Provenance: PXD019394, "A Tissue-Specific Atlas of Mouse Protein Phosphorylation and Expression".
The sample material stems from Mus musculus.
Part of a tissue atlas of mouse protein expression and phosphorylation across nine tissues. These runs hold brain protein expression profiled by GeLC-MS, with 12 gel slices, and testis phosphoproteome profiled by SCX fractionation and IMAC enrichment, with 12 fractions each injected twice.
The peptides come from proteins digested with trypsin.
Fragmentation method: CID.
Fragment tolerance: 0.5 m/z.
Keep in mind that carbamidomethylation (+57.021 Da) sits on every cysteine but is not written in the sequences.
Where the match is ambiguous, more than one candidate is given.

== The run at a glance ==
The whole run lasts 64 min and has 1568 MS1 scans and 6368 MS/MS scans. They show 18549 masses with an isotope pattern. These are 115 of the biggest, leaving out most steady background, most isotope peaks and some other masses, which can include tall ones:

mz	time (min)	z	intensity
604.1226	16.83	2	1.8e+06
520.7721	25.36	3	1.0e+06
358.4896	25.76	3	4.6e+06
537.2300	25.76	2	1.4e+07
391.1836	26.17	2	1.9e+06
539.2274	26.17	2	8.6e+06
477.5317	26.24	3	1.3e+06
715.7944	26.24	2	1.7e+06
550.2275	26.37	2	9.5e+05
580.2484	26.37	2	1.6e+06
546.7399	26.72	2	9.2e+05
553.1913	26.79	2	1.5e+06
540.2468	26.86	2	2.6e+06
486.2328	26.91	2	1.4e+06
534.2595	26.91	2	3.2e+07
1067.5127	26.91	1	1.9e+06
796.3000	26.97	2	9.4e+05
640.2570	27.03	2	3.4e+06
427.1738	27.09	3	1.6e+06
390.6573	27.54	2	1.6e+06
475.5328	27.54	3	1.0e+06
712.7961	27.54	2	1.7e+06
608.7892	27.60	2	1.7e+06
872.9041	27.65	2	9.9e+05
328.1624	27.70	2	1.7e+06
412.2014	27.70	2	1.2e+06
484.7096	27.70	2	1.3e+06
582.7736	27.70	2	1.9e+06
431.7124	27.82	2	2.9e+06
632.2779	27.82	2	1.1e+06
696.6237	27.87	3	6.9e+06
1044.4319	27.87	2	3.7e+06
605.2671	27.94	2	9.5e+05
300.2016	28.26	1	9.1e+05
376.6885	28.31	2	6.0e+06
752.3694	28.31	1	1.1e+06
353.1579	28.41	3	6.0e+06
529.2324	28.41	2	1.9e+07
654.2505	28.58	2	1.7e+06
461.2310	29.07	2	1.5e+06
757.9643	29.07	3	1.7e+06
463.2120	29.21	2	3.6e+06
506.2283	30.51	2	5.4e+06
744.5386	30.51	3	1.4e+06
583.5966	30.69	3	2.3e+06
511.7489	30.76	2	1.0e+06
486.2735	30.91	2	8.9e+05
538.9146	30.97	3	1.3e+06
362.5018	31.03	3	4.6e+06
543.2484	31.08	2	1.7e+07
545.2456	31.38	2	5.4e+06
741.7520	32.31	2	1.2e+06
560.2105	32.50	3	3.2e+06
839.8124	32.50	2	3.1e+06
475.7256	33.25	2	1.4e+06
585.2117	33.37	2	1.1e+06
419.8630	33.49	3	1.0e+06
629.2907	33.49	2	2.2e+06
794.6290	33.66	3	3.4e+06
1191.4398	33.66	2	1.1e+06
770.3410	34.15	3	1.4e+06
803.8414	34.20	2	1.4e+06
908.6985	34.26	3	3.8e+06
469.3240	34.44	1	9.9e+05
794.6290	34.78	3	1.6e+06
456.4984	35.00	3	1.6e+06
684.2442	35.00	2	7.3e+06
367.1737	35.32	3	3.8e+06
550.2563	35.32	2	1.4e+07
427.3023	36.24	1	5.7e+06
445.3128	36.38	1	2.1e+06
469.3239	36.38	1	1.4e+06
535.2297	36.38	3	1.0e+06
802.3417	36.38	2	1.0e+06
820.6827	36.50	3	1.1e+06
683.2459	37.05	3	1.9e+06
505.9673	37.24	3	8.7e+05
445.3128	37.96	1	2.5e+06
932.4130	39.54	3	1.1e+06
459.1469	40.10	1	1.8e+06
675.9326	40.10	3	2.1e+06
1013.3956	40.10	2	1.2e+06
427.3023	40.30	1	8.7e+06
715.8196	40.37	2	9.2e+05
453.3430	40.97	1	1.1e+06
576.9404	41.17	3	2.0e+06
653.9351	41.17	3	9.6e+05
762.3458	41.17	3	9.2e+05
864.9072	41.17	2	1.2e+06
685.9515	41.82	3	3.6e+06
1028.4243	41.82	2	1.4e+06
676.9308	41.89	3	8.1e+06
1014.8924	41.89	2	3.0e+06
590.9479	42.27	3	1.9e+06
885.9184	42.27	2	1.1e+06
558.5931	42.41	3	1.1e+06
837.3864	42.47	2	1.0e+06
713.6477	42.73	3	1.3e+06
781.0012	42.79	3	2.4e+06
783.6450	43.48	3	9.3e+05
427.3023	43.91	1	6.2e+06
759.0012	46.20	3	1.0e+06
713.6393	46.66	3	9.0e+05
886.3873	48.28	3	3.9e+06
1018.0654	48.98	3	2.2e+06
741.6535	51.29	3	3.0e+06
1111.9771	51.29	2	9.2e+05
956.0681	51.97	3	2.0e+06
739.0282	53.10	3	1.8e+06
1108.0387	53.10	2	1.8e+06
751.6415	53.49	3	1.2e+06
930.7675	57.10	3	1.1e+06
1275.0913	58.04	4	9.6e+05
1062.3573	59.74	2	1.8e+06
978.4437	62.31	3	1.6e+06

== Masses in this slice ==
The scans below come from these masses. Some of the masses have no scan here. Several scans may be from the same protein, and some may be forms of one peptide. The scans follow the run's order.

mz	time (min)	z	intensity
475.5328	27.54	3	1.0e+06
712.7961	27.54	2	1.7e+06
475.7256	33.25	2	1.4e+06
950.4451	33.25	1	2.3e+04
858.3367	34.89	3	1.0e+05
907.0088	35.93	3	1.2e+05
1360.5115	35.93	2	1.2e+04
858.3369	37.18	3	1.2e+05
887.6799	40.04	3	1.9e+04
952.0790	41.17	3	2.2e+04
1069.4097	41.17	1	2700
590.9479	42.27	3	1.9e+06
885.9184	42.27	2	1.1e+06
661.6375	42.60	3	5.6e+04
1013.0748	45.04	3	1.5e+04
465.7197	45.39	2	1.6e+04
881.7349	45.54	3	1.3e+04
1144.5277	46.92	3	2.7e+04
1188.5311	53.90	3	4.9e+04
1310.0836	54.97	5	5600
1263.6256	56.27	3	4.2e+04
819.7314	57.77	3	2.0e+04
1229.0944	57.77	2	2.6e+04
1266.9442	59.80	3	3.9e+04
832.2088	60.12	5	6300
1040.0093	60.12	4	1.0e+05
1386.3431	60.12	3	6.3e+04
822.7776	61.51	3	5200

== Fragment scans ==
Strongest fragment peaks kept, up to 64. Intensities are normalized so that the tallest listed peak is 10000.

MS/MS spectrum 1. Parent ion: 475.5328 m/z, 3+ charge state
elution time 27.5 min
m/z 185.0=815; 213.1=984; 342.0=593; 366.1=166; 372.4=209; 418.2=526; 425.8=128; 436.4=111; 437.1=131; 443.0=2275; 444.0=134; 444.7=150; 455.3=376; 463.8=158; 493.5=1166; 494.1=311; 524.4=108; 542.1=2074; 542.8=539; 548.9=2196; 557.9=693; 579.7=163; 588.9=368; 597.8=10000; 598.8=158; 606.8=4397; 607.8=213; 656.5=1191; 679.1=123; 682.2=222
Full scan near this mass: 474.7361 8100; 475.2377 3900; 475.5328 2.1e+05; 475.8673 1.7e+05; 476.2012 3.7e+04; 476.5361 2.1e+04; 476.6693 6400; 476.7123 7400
Putative peptide: LVEPHS(ph)PS(ph)PSSK, probability 90%
From: Zinc finger protein 609 (Znf609, Q8BZ47)
Assigned peaks:
418.2	y4
682.2	y6
494.1	y8++
542.1	y9++
606.8	y10++
656.5	y11++
213.1	b2
557.9	y10-H3PO4++
597.8	y10-H2O++
455.3	b8-H3PO4++
185.0	a2
443.0	prec-H3PO4+++

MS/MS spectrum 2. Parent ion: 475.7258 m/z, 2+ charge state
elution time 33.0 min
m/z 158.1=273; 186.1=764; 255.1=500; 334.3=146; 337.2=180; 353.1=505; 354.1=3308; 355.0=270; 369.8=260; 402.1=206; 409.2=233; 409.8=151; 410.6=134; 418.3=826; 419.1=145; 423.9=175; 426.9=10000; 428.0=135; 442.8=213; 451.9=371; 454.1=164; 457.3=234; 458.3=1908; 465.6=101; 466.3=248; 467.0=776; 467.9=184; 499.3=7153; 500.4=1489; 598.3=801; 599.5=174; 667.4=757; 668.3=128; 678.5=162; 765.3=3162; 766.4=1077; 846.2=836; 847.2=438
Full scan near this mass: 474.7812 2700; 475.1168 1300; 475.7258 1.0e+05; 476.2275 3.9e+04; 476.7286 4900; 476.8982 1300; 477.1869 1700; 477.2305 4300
Putative peptide: NAS(ph)VPNLR, probability 95%
From: Mitochondrial fission regulator 1-like (Mtfr1l, Q9CWE0)
Assigned peaks:
499.3	y4
598.3	y5
765.3	y6
186.1	b2
353.1	b3
667.4	y6-H3PO4
369.8	y7-H3PO4++
255.1	b3-H3PO4
354.1	b4-H3PO4
426.9	prec-H3PO4++
355.0	b4-H3PO4 isotope
500.4	y4 isotope
599.5	y5 isotope
668.3	y6-H3PO4 isotope
766.4	y6 isotope

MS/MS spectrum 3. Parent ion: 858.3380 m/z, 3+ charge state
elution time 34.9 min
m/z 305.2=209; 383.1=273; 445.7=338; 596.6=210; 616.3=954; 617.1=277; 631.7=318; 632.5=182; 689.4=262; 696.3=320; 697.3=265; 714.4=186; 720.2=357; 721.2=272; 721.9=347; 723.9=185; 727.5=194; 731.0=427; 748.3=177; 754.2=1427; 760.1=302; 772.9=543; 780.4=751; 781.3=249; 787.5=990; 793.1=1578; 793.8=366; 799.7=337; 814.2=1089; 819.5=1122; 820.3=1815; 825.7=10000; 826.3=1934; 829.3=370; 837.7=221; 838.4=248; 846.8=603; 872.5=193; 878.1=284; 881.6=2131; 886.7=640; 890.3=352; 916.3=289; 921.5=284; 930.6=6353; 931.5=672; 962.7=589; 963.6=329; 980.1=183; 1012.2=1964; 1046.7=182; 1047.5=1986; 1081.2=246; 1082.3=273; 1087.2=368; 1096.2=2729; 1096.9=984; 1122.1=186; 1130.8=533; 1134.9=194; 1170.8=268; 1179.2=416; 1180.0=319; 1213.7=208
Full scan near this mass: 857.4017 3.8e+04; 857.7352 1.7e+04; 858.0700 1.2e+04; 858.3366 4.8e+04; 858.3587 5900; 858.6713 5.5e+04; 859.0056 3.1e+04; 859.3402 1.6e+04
Putative peptide: TNS(ph)PAYSDIS(ph)DAGEDGEGKVDSAK, probability 95%
From: Zinc finger protein 609 (Znf609, Q8BZ47)
Assigned peaks:
305.2	y3
890.3	y9
689.4	y14++
772.9	y15++
829.3	y16++
930.6	y18++
1012.2	y19++
1047.5	y20++
1096.2	y21++
383.1	b3
916.3	b8
720.2	b13++
780.4	y16-H3PO4++
820.3	y16-H2O++
881.6	y18-H3PO4++
754.2	y22-H3PO4+++
616.3	b6-H3PO4
696.3	b6-H2O
793.1	b15-H3PO4++
825.7	prec-H3PO4+++
617.1	b6-H3PO4 isotope

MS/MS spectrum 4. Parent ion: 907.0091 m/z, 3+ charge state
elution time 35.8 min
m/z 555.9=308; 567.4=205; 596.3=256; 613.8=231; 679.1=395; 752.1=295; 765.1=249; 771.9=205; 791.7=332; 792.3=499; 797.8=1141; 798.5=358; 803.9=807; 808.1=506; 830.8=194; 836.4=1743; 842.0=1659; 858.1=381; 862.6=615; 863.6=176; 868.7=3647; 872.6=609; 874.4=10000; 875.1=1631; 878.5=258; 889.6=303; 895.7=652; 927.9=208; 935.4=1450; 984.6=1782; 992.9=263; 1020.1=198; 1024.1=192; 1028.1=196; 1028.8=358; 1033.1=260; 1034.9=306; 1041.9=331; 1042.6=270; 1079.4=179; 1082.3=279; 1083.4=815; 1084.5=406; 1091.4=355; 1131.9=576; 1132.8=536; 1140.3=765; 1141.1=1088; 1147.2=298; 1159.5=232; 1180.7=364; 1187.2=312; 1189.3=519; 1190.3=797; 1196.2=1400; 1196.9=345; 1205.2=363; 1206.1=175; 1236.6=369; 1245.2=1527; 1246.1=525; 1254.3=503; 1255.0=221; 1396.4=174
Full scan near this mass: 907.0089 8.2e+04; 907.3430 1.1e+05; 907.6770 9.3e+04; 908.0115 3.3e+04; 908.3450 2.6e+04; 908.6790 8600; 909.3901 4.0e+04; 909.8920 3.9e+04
Putative peptide: VIENT(ph)DGS(ph)EEEMDARDSDFNGTK, probability 75%; else VIENT(ph)DGSEEEMDARDS(ph)DFNGTK, probability 20%
From: Myosin-11 (Myh11, O08638)
Assigned peaks for the leading candidate:
984.6	y17++
1041.9	y18++
836.4	y21+++
1236.6	b21++
935.4	y17-H3PO4++
992.9	y18-H3PO4++
1083.4	y19-H3PO4++
1245.2	y21-H2O++
803.9	y21-H3PO4+++
1396.4	b12-H3PO4
874.4	prec-H3PO4+++

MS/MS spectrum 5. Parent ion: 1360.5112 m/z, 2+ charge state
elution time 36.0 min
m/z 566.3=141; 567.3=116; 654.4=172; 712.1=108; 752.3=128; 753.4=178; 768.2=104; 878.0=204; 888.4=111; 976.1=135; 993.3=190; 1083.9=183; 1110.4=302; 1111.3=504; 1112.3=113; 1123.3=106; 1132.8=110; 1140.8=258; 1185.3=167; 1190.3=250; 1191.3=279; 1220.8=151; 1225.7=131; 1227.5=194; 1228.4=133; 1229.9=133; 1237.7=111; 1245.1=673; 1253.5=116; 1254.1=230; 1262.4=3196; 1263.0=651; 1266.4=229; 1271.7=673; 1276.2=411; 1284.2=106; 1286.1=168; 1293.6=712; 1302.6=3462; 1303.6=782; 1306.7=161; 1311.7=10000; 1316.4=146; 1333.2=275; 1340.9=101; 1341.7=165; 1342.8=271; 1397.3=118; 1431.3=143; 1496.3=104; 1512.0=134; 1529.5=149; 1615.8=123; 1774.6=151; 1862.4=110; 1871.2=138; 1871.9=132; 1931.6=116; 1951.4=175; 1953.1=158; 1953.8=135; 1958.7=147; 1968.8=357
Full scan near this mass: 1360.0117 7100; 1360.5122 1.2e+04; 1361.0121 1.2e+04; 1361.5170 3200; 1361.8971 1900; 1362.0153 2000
Putative peptide: VIENT(ph)DGSEEEMDARDS(ph)DFNGTK picked at isotope +1, probability 40%; else VIENTDGS(ph)EEEMDARDS(ph)DFNGTK picked at isotope +1, probability 15%; else VIENT(ph)DGSEEEMDARDSDFNGT(ph)K picked at isotope +1, probability 10%; else VIENT(ph)DGS(ph)EEEMDARDSDFNGTK picked at isotope +1, probability 10%
From: Myosin-11 (Myh11, O08638), if the peptide is right
Assigned peaks for the leading candidate:
1190.3	y10
1254.1	y21++
1140.8	y20-H3PO4++
1245.1	y21-H2O++
654.4	b6-H3PO4
1266.4	b11-NH3
1316.4	b12-H3PO4

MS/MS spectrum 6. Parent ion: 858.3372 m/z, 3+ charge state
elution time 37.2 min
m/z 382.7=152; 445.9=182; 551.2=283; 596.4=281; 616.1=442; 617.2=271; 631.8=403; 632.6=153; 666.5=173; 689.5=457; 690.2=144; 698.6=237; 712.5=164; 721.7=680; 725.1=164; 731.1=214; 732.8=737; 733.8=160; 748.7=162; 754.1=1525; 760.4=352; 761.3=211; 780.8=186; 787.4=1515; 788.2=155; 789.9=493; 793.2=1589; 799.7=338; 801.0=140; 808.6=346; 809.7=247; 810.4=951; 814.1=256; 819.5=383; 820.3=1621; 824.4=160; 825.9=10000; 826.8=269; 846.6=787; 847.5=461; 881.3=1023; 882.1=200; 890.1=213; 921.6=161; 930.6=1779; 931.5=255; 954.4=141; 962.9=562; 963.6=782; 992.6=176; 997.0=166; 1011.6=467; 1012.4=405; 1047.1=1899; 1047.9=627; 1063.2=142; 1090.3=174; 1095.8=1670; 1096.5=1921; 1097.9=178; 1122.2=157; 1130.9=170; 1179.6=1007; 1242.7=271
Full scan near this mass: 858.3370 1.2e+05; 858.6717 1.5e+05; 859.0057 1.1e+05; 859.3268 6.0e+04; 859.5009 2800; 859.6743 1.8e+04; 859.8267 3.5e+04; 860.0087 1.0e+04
Putative peptide: TNS(ph)PAYS(ph)DISDAGEDGEGKVDSAK, probability 40%; else TNS(ph)PAYSDIS(ph)DAGEDGEGKVDSAK, probability 40%
From: Zinc finger protein 609 (Znf609, Q8BZ47), if the peptide is right
Assigned peaks for the leading candidate:
596.4	y12++
631.8	y13++
689.5	y14++
732.8	y15++
930.6	y18++
1095.8	y21++
1179.6	y22++
551.2	b5
881.3	b7
962.9	y19-H3PO4++
1047.1	y21-H3PO4++
754.1	y22-H3PO4+++
616.1	b6-H3PO4
793.2	b15-H3PO4++
825.9	prec-H3PO4+++
882.1	b7 isotope

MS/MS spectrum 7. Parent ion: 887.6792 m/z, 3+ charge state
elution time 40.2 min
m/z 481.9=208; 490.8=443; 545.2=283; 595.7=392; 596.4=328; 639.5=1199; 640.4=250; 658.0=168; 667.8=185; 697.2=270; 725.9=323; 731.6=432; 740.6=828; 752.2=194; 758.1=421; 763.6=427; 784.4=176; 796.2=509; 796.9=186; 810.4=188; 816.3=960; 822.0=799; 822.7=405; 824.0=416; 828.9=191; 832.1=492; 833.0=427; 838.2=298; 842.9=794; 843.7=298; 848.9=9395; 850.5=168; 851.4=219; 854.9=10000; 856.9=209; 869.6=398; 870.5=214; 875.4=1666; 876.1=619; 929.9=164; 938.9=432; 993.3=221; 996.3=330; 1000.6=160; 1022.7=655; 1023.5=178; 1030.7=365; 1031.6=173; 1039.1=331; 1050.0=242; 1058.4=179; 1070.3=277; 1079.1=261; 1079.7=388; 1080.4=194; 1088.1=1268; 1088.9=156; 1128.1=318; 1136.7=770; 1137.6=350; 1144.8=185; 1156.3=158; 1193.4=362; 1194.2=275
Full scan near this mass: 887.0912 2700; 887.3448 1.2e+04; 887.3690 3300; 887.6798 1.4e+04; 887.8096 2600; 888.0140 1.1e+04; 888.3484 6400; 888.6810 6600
Putative peptide: CLIN(deam)S(ph)DDS(ph)DSDSPLHGQISSHSK picked at isotope +1, probability 80%
From: Testis expressed gene 16 (Tex16, F6Z198), if the peptide is right
Assigned peaks:
545.2	y5
639.5	y12++
740.6	y14++
938.9	y17++
854.9	prec-H3PO4+++

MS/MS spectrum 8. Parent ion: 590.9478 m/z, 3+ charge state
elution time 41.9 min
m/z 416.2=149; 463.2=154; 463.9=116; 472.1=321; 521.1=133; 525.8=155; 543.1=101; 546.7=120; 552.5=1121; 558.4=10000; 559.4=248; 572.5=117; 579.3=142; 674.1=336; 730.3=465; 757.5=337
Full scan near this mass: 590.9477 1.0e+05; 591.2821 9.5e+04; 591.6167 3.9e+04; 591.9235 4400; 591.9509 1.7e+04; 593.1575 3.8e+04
Putative peptide: GSLS(ph)PRS(ph)PVSNLQLR, probability 80%; else GS(ph)LSPRS(ph)PVSNLQLR, probability 10%
From: Protein AF-10 (Mllt10, O54826)
Assigned peaks for the leading candidate:
730.3	y6
674.1	y11++
757.5	y12++
558.4	prec-H3PO4+++

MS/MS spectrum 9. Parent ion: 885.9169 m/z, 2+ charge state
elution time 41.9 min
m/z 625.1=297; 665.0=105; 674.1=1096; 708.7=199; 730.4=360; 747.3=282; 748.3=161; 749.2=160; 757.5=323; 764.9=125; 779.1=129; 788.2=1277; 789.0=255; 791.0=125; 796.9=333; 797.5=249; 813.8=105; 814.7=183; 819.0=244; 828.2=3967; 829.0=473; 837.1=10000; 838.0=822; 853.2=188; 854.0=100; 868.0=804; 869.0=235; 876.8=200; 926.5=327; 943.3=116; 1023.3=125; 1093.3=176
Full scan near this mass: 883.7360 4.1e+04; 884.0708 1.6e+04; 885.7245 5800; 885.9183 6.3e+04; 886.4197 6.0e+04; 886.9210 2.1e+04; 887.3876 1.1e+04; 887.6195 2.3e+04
Putative peptide: GSLS(ph)PRS(ph)PVSNLQLR, probability 98%
From: Protein AF-10 (Mllt10, O54826)
Assigned peaks:
730.4	y6
926.5	y8
674.1	y11++
757.5	y12++
747.3	b7-H3PO4
828.2	b7-NH3
943.3	b9-H3PO4
837.1	prec-H3PO4++
748.3	b7-H3PO4 isotope
829.0	b7-NH3 isotope

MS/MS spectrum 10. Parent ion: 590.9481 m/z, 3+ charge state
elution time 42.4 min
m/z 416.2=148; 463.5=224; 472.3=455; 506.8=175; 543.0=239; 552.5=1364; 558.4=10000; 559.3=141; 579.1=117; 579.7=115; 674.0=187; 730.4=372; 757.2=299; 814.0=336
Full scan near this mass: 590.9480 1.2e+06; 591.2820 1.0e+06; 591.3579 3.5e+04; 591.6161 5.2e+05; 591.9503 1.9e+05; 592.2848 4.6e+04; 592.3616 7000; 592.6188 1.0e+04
Putative peptide: GSLS(ph)PRS(ph)PVSNLQLR, probability 85%
From: Protein AF-10 (Mllt10, O54826)
Assigned peaks:
730.4	y6
757.2	y12++
814.0	y13++
543.0	y13+++
472.3	b9-H3PO4++
558.4	prec-H3PO4+++

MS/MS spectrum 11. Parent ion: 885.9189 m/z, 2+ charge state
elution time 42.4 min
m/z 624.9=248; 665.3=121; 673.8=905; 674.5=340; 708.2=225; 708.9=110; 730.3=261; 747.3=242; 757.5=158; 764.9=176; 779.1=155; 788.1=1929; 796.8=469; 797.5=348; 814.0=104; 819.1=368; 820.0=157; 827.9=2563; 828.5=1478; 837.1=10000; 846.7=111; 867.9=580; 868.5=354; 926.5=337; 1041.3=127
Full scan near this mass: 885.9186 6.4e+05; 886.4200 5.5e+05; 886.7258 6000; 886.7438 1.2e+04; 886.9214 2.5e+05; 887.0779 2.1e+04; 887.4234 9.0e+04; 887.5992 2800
Same precursor as scan 9. The peaks in common include that scan's y6, y8 and y11++.
Putative peptide: GSLS(ph)PRS(ph)PVSNLQLR, probability 90%
From: Protein AF-10 (Mllt10, O54826)
Assigned peaks:
730.3	y6
926.5	y8
673.8	y11++
624.9	y11-H3PO4++
708.2	y12-H3PO4++
747.3	b7-H3PO4
837.1	prec-H3PO4++

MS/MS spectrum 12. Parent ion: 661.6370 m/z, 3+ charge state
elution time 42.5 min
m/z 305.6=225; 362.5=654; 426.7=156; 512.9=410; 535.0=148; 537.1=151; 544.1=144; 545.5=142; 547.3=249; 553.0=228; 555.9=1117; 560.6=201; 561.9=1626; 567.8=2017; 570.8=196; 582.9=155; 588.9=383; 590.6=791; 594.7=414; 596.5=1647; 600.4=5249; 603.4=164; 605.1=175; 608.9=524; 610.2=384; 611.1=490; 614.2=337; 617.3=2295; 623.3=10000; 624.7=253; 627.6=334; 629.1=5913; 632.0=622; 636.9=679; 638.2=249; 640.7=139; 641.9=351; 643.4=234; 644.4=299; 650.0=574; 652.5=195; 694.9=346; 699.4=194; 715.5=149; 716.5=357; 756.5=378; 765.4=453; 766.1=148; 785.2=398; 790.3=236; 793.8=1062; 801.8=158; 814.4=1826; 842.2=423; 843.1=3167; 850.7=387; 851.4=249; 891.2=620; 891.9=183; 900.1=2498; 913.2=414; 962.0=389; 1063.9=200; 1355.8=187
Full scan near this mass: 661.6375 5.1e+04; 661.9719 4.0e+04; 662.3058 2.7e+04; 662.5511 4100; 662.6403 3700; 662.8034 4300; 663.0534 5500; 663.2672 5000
Putative peptide: AINGPTS(ph)AS(ph)GDEIPKLPR, probability 70%; else AINGPT(ph)SAS(ph)GDEIPKLPR, probability 30%
From: RNA-binding protein FXR1 (Fxr1, Q61584)
Assigned peaks for the leading candidate:
610.2	y5
512.9	y9++
596.5	y10++
814.4	y14++
843.1	y15++
900.1	y16++
600.4	y16+++
547.3	y10-H3PO4++
765.4	y14-H3PO4++
793.8	y15-H3PO4++
567.8	y16-H3PO4+++
623.3	b7-H3PO4
629.1	prec-H3PO4+++

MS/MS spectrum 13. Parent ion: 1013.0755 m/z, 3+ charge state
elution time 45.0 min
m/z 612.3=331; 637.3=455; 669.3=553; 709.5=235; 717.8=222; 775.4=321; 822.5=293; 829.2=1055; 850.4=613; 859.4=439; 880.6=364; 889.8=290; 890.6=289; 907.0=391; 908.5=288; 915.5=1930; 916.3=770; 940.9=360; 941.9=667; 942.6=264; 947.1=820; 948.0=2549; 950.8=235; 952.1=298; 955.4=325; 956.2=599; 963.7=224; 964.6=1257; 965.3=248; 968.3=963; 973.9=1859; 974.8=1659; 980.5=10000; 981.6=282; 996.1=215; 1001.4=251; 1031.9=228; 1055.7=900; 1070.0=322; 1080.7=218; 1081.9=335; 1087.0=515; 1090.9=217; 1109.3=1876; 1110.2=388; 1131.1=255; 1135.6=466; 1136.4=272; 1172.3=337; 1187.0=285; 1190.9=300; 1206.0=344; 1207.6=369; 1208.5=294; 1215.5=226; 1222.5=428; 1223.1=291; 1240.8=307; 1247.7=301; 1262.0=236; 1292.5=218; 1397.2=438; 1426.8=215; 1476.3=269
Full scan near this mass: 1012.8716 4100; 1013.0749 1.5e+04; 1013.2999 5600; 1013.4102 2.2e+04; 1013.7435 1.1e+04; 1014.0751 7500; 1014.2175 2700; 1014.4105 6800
Putative peptide: ANDAHQPSGPCALDDS(ph)VIS(ph)LCGSSQYK, probability 85%; else ANDAHQPS(ph)GPCALDDSVIS(ph)LCGSSQYK, probability 10%
From: RNA-binding protein 44 (Rbm44, Q3V089)
Assigned peaks for the leading candidate:
669.3	y6
829.2	y7
1109.3	y9
1222.5	y10
637.3	b6
717.8	b14++
775.4	b15++
964.6	b18++
1055.7	b20-H3PO4++
1397.2	b26-H3PO4++
980.5	prec-H3PO4+++
1110.2	y9 isotope

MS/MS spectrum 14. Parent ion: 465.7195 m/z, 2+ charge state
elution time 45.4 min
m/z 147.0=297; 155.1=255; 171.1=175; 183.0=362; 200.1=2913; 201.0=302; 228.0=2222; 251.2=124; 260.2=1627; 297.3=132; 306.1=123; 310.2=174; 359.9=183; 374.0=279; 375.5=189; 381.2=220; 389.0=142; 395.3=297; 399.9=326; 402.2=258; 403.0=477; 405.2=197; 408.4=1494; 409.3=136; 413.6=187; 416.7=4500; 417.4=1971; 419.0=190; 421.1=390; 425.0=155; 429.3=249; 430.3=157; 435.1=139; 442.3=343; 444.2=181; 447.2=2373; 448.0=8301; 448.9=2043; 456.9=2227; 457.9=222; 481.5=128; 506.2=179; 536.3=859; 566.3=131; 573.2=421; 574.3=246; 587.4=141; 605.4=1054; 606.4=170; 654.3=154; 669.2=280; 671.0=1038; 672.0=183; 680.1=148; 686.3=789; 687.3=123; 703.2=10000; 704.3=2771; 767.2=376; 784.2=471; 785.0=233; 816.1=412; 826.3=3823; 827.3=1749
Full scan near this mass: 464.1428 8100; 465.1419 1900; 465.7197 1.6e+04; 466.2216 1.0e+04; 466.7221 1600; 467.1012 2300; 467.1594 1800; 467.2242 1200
Putative peptide: NLS(ph)FEIK, probability 95%
From: Tyrosine-protein phosphatase non-receptor type 12 (Ptpn12, P35831)
Assigned peaks:
147.0	y1
260.2	y2
536.3	y4
703.2	y5
816.1	y6
228.0	b2
671.0	b5
784.2	b6
605.4	y5-H3PO4
444.2	b4-H3PO4
573.2	b5-H3PO4
686.3	b6-H3PO4
767.2	b6-NH3
200.1	a2
416.7	prec-H3PO4++
456.9	prec-H2O++
606.4	y5-H3PO4 isotope
672.0	b5 isotope
687.3	b6-H3PO4 isotope
704.3	y5 isotope

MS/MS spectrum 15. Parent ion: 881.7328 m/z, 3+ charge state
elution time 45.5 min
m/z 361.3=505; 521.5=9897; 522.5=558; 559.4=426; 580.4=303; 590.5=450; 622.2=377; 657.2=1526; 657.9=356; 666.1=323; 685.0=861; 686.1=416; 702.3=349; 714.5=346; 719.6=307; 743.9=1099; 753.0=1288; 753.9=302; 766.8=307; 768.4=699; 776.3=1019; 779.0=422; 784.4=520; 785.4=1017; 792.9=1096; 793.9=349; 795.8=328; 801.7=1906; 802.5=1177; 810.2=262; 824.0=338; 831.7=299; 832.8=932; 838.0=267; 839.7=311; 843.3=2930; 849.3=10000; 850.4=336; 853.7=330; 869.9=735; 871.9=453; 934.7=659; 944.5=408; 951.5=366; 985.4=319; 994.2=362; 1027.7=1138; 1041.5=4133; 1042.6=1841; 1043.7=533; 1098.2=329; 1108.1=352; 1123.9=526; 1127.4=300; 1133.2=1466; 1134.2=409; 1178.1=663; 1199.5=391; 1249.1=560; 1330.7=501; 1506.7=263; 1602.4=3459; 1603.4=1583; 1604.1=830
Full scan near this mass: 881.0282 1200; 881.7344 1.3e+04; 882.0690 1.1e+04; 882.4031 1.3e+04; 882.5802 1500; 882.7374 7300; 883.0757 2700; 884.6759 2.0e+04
Putative peptide: HLQPT(ph)PEPQS(ph)PTEPPAWGSSIVK, probability 98%
From: DENN domain-containing protein 4C (Dennd4c, A6H8H2)
Assigned peaks:
776.3	y7
944.5	y9
1041.5	y10
521.5	y10++
685.0	y13++
768.4	y14++
832.8	y15++
994.2	y18++
1133.2	y20++
657.2	b5
1602.4	b13
1027.7	b17++
1199.5	b21++
1249.1	b22++
785.4	b7-H3PO4
753.0	b13-H3PO4++
792.9	b13-H2O++
801.7	b13++ or b14-H3PO4++
849.3	prec-H3PO4+++
1042.6	y10 isotope
1603.4	b13 isotope

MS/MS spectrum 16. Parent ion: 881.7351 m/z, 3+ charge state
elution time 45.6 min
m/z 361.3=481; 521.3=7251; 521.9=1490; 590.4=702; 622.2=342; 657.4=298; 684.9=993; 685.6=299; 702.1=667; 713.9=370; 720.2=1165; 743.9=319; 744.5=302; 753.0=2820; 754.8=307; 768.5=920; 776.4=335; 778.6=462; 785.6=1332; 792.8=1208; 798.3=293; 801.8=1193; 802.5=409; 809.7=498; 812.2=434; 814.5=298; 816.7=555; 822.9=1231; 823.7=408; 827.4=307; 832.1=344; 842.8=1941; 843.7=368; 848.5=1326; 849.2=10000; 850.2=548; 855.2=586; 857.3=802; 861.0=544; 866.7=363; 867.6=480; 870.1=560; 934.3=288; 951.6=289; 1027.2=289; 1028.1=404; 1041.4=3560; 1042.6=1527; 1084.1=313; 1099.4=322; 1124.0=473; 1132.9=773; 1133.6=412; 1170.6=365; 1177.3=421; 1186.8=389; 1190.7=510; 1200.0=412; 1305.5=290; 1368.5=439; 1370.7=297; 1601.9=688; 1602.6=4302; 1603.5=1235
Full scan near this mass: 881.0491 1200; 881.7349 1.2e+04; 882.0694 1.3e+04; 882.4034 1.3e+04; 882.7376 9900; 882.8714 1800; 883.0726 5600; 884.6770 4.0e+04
Same precursor as scan 15 and at about the same time. Recurring here: that scan's b5, b13, y7, y10, y10++, y13++, y14++ and y20++.
Putative peptide: HLQPT(ph)PEPQS(ph)PTEPPAWGSSIVK, probability 99%
From: DENN domain-containing protein 4C (Dennd4c, A6H8H2)
Assigned peaks:
590.4	y6
776.4	y7
1041.4	y10
521.3	y10++
1170.6	y11
684.9	y13++
768.5	y14++
1132.9	y20++
657.4	b5
1602.6	b13
801.8	b13++
934.3	b16++
1099.4	b19++
1084.1	y20-H3PO4++
785.6	b7-H3PO4
1177.3	b10-H3PO4
753.0	b13-H3PO4++
792.8	b13-H2O++
849.2	prec-H3PO4+++
1042.6	y10 isotope
1603.5	b13 isotope

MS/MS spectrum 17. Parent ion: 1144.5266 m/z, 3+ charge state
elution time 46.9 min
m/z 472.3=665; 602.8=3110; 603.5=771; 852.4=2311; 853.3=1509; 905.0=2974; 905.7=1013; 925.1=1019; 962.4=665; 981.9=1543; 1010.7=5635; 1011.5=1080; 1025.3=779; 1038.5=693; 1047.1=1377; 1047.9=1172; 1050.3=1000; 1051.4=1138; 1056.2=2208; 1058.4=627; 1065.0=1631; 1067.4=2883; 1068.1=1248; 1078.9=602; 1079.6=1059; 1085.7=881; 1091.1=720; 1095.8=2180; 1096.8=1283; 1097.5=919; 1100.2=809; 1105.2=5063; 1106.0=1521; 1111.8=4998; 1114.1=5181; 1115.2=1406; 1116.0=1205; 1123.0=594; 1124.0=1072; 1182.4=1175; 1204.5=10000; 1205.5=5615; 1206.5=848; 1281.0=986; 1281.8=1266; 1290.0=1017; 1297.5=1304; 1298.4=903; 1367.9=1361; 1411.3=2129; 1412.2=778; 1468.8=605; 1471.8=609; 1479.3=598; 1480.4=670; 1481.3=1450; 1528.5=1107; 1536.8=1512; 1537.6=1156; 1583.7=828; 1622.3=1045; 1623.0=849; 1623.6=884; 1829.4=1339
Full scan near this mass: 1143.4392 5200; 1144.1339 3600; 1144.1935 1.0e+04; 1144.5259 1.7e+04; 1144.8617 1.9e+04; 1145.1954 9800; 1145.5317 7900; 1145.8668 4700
Putative peptide: TSSDS(ph)ALHTSVMNPNPQDTYPGPTPPSVLPSR picked at isotope +1, probability 30%; else TS(ph)SDSALHTSVMNPNPQDTYPGPTPPSVLPSR picked at isotope +1, probability 15%; else TSS(ph)DSALHTSVMNPNPQDTYPGPTPPSVLPSR picked at isotope +1, probability 15%; else TSSDSALHTS(ph)VMNPNPQDTYPGPTPPSVLPSR picked at isotope +1, probability 10%
From: CREB-regulated transcription coactivator 2 (Crtc2, Q3U182), if the peptide is right
Assigned peaks for the leading candidate:
472.3	y4
852.4	y8
1204.5	y12
602.8	y12++
1367.9	y13
1468.8	y14
1583.7	y15
905.0	y17++
1010.7	y19++
1297.5	b12
981.9	b18++
1114.1	b20++
1536.8	b29++
1058.4	y20-H2O++
1124.0	y21-H2O++
1065.0	b20-H3PO4++
1105.2	b20-H2O++
1281.0	b24-H2O++
1067.4	b10 or y20++
1290.0	b24++ or b25-H3PO4++
1111.8	prec-H3PO4+++
853.3	y8 isotope
1205.5	y12 isotope
1298.4	b12 isotope

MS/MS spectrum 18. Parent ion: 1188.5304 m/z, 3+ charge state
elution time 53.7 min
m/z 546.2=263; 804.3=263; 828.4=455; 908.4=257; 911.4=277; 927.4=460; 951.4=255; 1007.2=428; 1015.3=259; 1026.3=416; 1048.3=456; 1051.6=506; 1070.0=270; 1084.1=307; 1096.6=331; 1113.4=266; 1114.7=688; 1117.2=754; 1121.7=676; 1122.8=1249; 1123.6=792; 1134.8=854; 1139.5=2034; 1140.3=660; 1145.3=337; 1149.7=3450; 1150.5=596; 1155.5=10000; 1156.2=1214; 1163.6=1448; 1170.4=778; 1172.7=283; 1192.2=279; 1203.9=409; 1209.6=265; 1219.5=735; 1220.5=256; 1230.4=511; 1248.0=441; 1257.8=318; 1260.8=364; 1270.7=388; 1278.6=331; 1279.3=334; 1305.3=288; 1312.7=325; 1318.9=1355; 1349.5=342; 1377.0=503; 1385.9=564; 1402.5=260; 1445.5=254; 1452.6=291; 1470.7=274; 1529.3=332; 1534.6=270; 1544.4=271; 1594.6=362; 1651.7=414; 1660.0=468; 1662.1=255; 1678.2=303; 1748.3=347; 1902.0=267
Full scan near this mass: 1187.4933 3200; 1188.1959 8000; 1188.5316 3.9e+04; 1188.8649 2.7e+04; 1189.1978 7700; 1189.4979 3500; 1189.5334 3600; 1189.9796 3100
Putative peptide: LMKDEACSLSGANS(ph)ELDNQSLPDVDVS(ph)PGLLK picked at isotope +1, probability 40%; else LMKDEACSLS(ph)GANSELDNQSLPDVDVS(ph)PGLLK picked at isotope +1, probability 15%; else LMKDEACSLSGANSELDNQS(ph)LPDVDVS(ph)PGLLK picked at isotope +1, probability 15%; else LMKDEACS(ph)LSGANSELDNQSLPDVDVS(ph)PGLLK picked at isotope +1, probability 10%
From: RNA-binding protein 44 (Rbm44, Q3V089), if the peptide is right
Assigned peaks for the leading candidate:
908.4	y8
1219.5	y11
1048.3	b9
1544.4	b14
951.4	b17++
1278.6	b23++
1121.7	y11-H3PO4
1163.6	b21-H2O++
1279.3	b24-H3PO4++
1318.9	b24-H2O++
1155.5	prec-H3PO4+++
1220.5	y11 isotope

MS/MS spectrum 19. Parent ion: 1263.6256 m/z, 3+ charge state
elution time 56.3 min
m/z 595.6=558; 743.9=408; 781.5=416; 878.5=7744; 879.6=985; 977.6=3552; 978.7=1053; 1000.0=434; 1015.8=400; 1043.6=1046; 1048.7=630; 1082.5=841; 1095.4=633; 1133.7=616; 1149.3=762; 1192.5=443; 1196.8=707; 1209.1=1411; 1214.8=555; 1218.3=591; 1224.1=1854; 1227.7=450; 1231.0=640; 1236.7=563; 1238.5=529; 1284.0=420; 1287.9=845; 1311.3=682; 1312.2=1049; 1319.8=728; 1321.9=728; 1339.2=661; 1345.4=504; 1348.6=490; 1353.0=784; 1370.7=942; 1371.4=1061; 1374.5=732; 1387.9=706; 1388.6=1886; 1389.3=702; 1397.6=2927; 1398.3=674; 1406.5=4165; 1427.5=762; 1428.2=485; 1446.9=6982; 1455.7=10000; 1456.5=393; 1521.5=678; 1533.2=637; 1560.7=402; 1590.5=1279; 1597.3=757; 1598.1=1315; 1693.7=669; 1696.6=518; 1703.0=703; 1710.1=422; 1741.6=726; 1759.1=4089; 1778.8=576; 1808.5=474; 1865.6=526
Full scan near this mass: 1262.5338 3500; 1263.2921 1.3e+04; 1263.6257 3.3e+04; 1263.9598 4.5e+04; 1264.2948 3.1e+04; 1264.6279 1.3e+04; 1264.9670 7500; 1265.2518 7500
Putative peptide: ETGGTYPPS(ph)PPPHSSPTPAATVAATVSTAVPGEPLLPR picked at isotope +1, probability 35%; else ETGGTYPPSPPPHSS(ph)PTPAATVAATVSTAVPGEPLLPR picked at isotope +1, probability 25%; else ETGGTYPPSPPPHSSPT(ph)PAATVAATVSTAVPGEPLLPR picked at isotope +1, probability 10%
From: Protein scribble homolog (Scrib, Q80U72), if the peptide is right
Assigned peaks for the leading candidate:
595.6	y5
781.5	y7
878.5	y8
977.6	y9
1048.7	y10
1236.7	y12
1590.5	y32++
1370.7	b28++
1406.5	b29++
1455.7	b30++
1759.1	b36++
1082.5	y33-H3PO4+++
1227.7	b26-H3PO4++
1321.9	b28-H3PO4++
1446.9	b30-H2O++
1710.1	b36-H3PO4++
879.6	y8 isotope
978.7	y9 isotope

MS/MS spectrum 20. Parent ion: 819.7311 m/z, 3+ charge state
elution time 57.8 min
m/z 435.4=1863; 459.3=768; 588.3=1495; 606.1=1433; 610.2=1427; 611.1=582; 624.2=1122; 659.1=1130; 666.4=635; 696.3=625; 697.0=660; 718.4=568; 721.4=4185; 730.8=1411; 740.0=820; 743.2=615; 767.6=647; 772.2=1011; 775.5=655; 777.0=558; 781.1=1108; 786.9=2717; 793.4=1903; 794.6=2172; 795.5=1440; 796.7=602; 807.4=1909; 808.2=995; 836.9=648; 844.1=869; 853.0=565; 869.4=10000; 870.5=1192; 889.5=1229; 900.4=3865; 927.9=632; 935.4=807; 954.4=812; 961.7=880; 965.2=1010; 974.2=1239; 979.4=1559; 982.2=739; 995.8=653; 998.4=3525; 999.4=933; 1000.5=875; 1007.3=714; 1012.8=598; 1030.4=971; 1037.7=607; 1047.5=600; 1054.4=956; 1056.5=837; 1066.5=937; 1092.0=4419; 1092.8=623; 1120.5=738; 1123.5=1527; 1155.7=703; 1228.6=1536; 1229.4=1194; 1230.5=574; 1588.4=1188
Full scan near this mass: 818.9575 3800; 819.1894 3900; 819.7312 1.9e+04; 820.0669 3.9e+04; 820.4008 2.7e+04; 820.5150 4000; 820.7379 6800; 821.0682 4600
Putative peptide: EFFAEQNLSYTEEPLAEIAGAK, probability 99%
From: Thiopurine S-methyltransferase (Tpmt, O55060)
Assigned peaks:
459.3	y5
588.3	y6
869.4	y9
435.4	y9++
998.4	y10
1228.6	y12
696.3	y13++
740.0	y14++
982.2	y18++
624.2	b5
979.4	b8
1066.5	b9
794.6	b13++
900.4	b15++
935.4	b16++
1056.5	b18++
1092.0	b19++
1120.5	b20++
606.1	b5-H2O
721.4	b12-H2O++
1047.5	b18-H2O++
870.5	y9 isotope
999.4	y10 isotope

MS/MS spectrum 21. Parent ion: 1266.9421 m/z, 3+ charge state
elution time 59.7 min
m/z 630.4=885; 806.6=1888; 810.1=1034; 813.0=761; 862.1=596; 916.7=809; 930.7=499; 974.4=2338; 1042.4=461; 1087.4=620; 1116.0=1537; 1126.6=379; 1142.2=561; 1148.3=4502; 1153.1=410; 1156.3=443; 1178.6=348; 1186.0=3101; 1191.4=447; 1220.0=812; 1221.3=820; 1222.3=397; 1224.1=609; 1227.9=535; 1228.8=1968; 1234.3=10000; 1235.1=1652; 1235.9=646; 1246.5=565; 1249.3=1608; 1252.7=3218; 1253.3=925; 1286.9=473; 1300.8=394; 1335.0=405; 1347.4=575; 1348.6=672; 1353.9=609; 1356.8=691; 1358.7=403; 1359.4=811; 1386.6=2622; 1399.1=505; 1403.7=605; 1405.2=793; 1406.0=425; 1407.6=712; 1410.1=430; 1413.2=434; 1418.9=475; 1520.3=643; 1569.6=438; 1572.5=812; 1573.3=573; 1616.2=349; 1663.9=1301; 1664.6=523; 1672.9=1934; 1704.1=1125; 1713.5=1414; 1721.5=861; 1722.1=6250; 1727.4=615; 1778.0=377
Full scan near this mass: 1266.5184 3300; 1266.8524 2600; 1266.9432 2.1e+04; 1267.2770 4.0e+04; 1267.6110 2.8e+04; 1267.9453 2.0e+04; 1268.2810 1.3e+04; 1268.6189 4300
Putative peptide: QPDY(ph)S(ph)DKLKQM(ox)LVPHGLLGPGPVANGFPPGGPGGPK, probability 40%; else DVGDEPLQMGILQQWQLTLYGS(ph)MWSPVDIKDR, probability 10%
From: Serine/threonine-protein phosphatase 1 regulatory subunit 10 (Ppp1r10, Q80W00), if the peptide is right
Assigned peaks for the leading candidate:
1348.6	y15
1359.4	b24++
1721.5	b32++
1663.9	b31-H2O++
1778.0	b35-H3PO4++
1186.0	b34+++ or b35-H3PO4+++
1672.9	y19 or b31++
1234.3	prec-H3PO4+++

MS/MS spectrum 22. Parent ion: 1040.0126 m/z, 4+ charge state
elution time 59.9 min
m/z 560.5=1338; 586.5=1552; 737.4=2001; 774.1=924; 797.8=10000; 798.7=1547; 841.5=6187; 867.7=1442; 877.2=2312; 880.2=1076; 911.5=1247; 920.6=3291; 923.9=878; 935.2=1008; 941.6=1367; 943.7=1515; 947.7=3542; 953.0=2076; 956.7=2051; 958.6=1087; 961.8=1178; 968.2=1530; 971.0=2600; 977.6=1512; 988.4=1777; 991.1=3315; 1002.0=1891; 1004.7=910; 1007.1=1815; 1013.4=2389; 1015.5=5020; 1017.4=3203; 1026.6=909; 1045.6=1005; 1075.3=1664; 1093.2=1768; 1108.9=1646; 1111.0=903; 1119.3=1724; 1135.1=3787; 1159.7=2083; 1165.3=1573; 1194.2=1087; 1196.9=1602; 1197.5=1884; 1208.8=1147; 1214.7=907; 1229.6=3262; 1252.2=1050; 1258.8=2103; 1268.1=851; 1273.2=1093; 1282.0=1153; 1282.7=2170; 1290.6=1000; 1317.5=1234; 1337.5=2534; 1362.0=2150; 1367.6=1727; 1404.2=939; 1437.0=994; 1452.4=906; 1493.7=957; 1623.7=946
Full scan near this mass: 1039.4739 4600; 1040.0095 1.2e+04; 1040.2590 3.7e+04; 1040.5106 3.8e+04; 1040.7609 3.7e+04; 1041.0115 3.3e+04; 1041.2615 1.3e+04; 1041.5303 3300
Putative peptide: LAEAPSPAPTPSPTPLEDFGLQTSASPGRLS(ph)PDFVEELR, probability 90%
From: a variant or close relative of Protein scribble homolog (Scrib, Q80U72)
Assigned peaks:
586.5	y9++
797.8	y13++
841.5	y14++
920.6	y16++
971.0	y17++
947.7	y25+++
737.4	b8
1317.5	b14
988.4	b20++
1159.7	b23++
1493.7	b30++
1229.6	b25-H2O++
1273.2	b26-H2O++
1108.9	b22++ or y30+++
1282.0	b26++ or y36+++
1015.5	prec-H3PO4++++

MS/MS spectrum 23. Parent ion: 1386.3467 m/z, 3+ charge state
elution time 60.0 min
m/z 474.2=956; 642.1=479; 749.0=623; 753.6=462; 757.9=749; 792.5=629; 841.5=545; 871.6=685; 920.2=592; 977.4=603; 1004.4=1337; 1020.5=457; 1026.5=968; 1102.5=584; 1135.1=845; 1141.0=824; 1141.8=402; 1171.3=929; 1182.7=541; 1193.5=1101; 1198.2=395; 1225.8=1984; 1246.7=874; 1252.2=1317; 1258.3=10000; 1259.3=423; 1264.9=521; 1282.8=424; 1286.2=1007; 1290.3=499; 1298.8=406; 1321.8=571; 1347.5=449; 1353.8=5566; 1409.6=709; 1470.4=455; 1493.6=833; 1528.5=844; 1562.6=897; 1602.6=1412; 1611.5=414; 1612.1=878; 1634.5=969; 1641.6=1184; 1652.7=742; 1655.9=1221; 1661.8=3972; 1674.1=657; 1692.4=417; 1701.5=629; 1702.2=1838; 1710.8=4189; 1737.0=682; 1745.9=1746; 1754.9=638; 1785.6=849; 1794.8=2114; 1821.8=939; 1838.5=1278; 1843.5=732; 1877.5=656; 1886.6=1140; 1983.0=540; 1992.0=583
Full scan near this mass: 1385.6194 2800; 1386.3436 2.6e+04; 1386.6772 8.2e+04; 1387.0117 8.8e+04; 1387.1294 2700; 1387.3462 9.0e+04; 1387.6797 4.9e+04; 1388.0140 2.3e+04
Putative peptide: LAEAPSPAPTPSPTPLEDFGLQTSAS(ph)PGRLSPDFVEELR, probability 50%; else LAEAPSPAPTPSPTPLEDFGLQTSASPGRLS(ph)PDFVEELR, probability 30%; else LAEAPSPAPTPSPTPLEDFGLQTS(ph)ASPGRLSPDFVEELR, probability 5%
From: a variant or close relative of Protein scribble homolog (Scrib, Q80U72)
Assigned peaks for the leading candidate:
1004.4	y8
757.9	y13++
841.5	y14++
1612.1	y29++
1710.8	y31++
1141.0	y31+++
1794.8	y33++
1838.5	y34++
1258.3	y35+++
1992.0	b38++
1135.1	y31-H2O+++
1745.9	y33-H3PO4++
1321.8	b27-H3PO4++
1528.5	b31-H3PO4++
1634.5	b33-H3PO4++
1886.6	b37-H3PO4++
1983.0	b38-H2O++
1193.5	y21++ or y34-H3PO4+++
1702.2	y31-H2O++ or y31-NH3++
1821.8	y16-H2O or b36-H3PO4++
1353.8	prec-H3PO4+++

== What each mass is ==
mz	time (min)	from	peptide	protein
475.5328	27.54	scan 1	LVEPHS(ph)PS(ph)PSSK	Znf609
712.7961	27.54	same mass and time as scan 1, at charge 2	LVEPHS(ph)PS(ph)PSSK	Znf609
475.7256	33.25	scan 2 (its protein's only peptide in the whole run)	NAS(ph)VPNLR	Mtfr1l (rests on one peptide)
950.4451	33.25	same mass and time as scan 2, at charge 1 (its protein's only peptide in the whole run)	NAS(ph)VPNLR	Mtfr1l (rests on one peptide)
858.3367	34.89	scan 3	TNS(ph)PAYSDIS(ph)DAGEDGEGKVDSAK	Znf609
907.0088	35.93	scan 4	VIENT(ph)DGS(ph)EEEMDARDSDFNGTK (site uncertain)	Myh11
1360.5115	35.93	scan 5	VIENT(ph)DGSEEEMDARDS(ph)DFNGTK picked at isotope +1 (only a guess)	Myh11, if the peptide is right
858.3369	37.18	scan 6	TNS(ph)PAYS(ph)DISDAGEDGEGKVDSAK (only a guess)	Znf609, if the peptide is right
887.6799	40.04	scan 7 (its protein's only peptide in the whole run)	CLIN(deam)S(ph)DDS(ph)DSDSPLHGQISSHSK picked at isotope +1 (uncertain)	Tex16, if the peptide is right (rests on one peptide)
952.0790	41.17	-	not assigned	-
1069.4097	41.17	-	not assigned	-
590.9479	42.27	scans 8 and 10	GSLS(ph)PRS(ph)PVSNLQLR	Mllt10
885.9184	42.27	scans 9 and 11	GSLS(ph)PRS(ph)PVSNLQLR	Mllt10
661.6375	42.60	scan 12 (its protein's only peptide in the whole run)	AINGPTS(ph)AS(ph)GDEIPKLPR (site uncertain)	Fxr1 (rests on one peptide)
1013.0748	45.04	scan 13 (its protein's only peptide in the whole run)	ANDAHQPSGPCALDDS(ph)VIS(ph)LCGSSQYK (site uncertain)	Rbm44 (rests on one peptide)
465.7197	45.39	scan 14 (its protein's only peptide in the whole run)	NLS(ph)FEIK	Ptpn12 (rests on one peptide)
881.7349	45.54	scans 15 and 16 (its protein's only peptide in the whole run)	HLQPT(ph)PEPQS(ph)PTEPPAWGSSIVK	Dennd4c (rests on one peptide)
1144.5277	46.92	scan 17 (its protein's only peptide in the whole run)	TSSDS(ph)ALHTSVMNPNPQDTYPGPTPPSVLPSR picked at isotope +1 (only a guess)	Crtc2, if the peptide is right (rests on one peptide)
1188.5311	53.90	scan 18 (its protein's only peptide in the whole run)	LMKDEACSLSGANS(ph)ELDNQSLPDVDVS(ph)PGLLK picked at isotope +1 (only a guess)	Rbm44, if the peptide is right (rests on one peptide)
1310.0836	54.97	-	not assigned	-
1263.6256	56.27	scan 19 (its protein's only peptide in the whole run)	ETGGTYPPS(ph)PPPHSSPTPAATVAATVSTAVPGEPLLPR picked at isotope +1 (only a guess)	Scrib, if the peptide is right (rests on one peptide)
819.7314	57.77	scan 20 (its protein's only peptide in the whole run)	EFFAEQNLSYTEEPLAEIAGAK	Tpmt (rests on one peptide)
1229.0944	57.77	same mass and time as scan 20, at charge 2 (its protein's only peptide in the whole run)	EFFAEQNLSYTEEPLAEIAGAK	Tpmt (rests on one peptide)
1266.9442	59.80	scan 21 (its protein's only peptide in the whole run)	QPDY(ph)S(ph)DKLKQM(ox)LVPHGLLGPGPVANGFPPGGPGGPK (only a guess)	Ppp1r10, if the peptide is right (rests on one peptide)
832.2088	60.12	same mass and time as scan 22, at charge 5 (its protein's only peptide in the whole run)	LAEAPSPAPTPSPTPLEDFGLQTSASPGRLS(ph)PDFVEELR	a variant or close relative of Scrib (rests on one peptide)
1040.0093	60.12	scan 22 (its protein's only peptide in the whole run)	LAEAPSPAPTPSPTPLEDFGLQTSASPGRLS(ph)PDFVEELR	a variant or close relative of Scrib (rests on one peptide)
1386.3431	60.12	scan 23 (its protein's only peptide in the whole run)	LAEAPSPAPTPSPTPLEDFGLQTSAS(ph)PGRLSPDFVEELR (site uncertain)	a variant or close relative of Scrib (rests on one peptide)
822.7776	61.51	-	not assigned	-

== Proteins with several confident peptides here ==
- Scans 1 and 3: 2 peptides of Zinc finger protein 609 (Znf609, Q8BZ47). These scans cover residues 570-581 and 839-862 of its 1413 residues. Scan 6 may belong here too.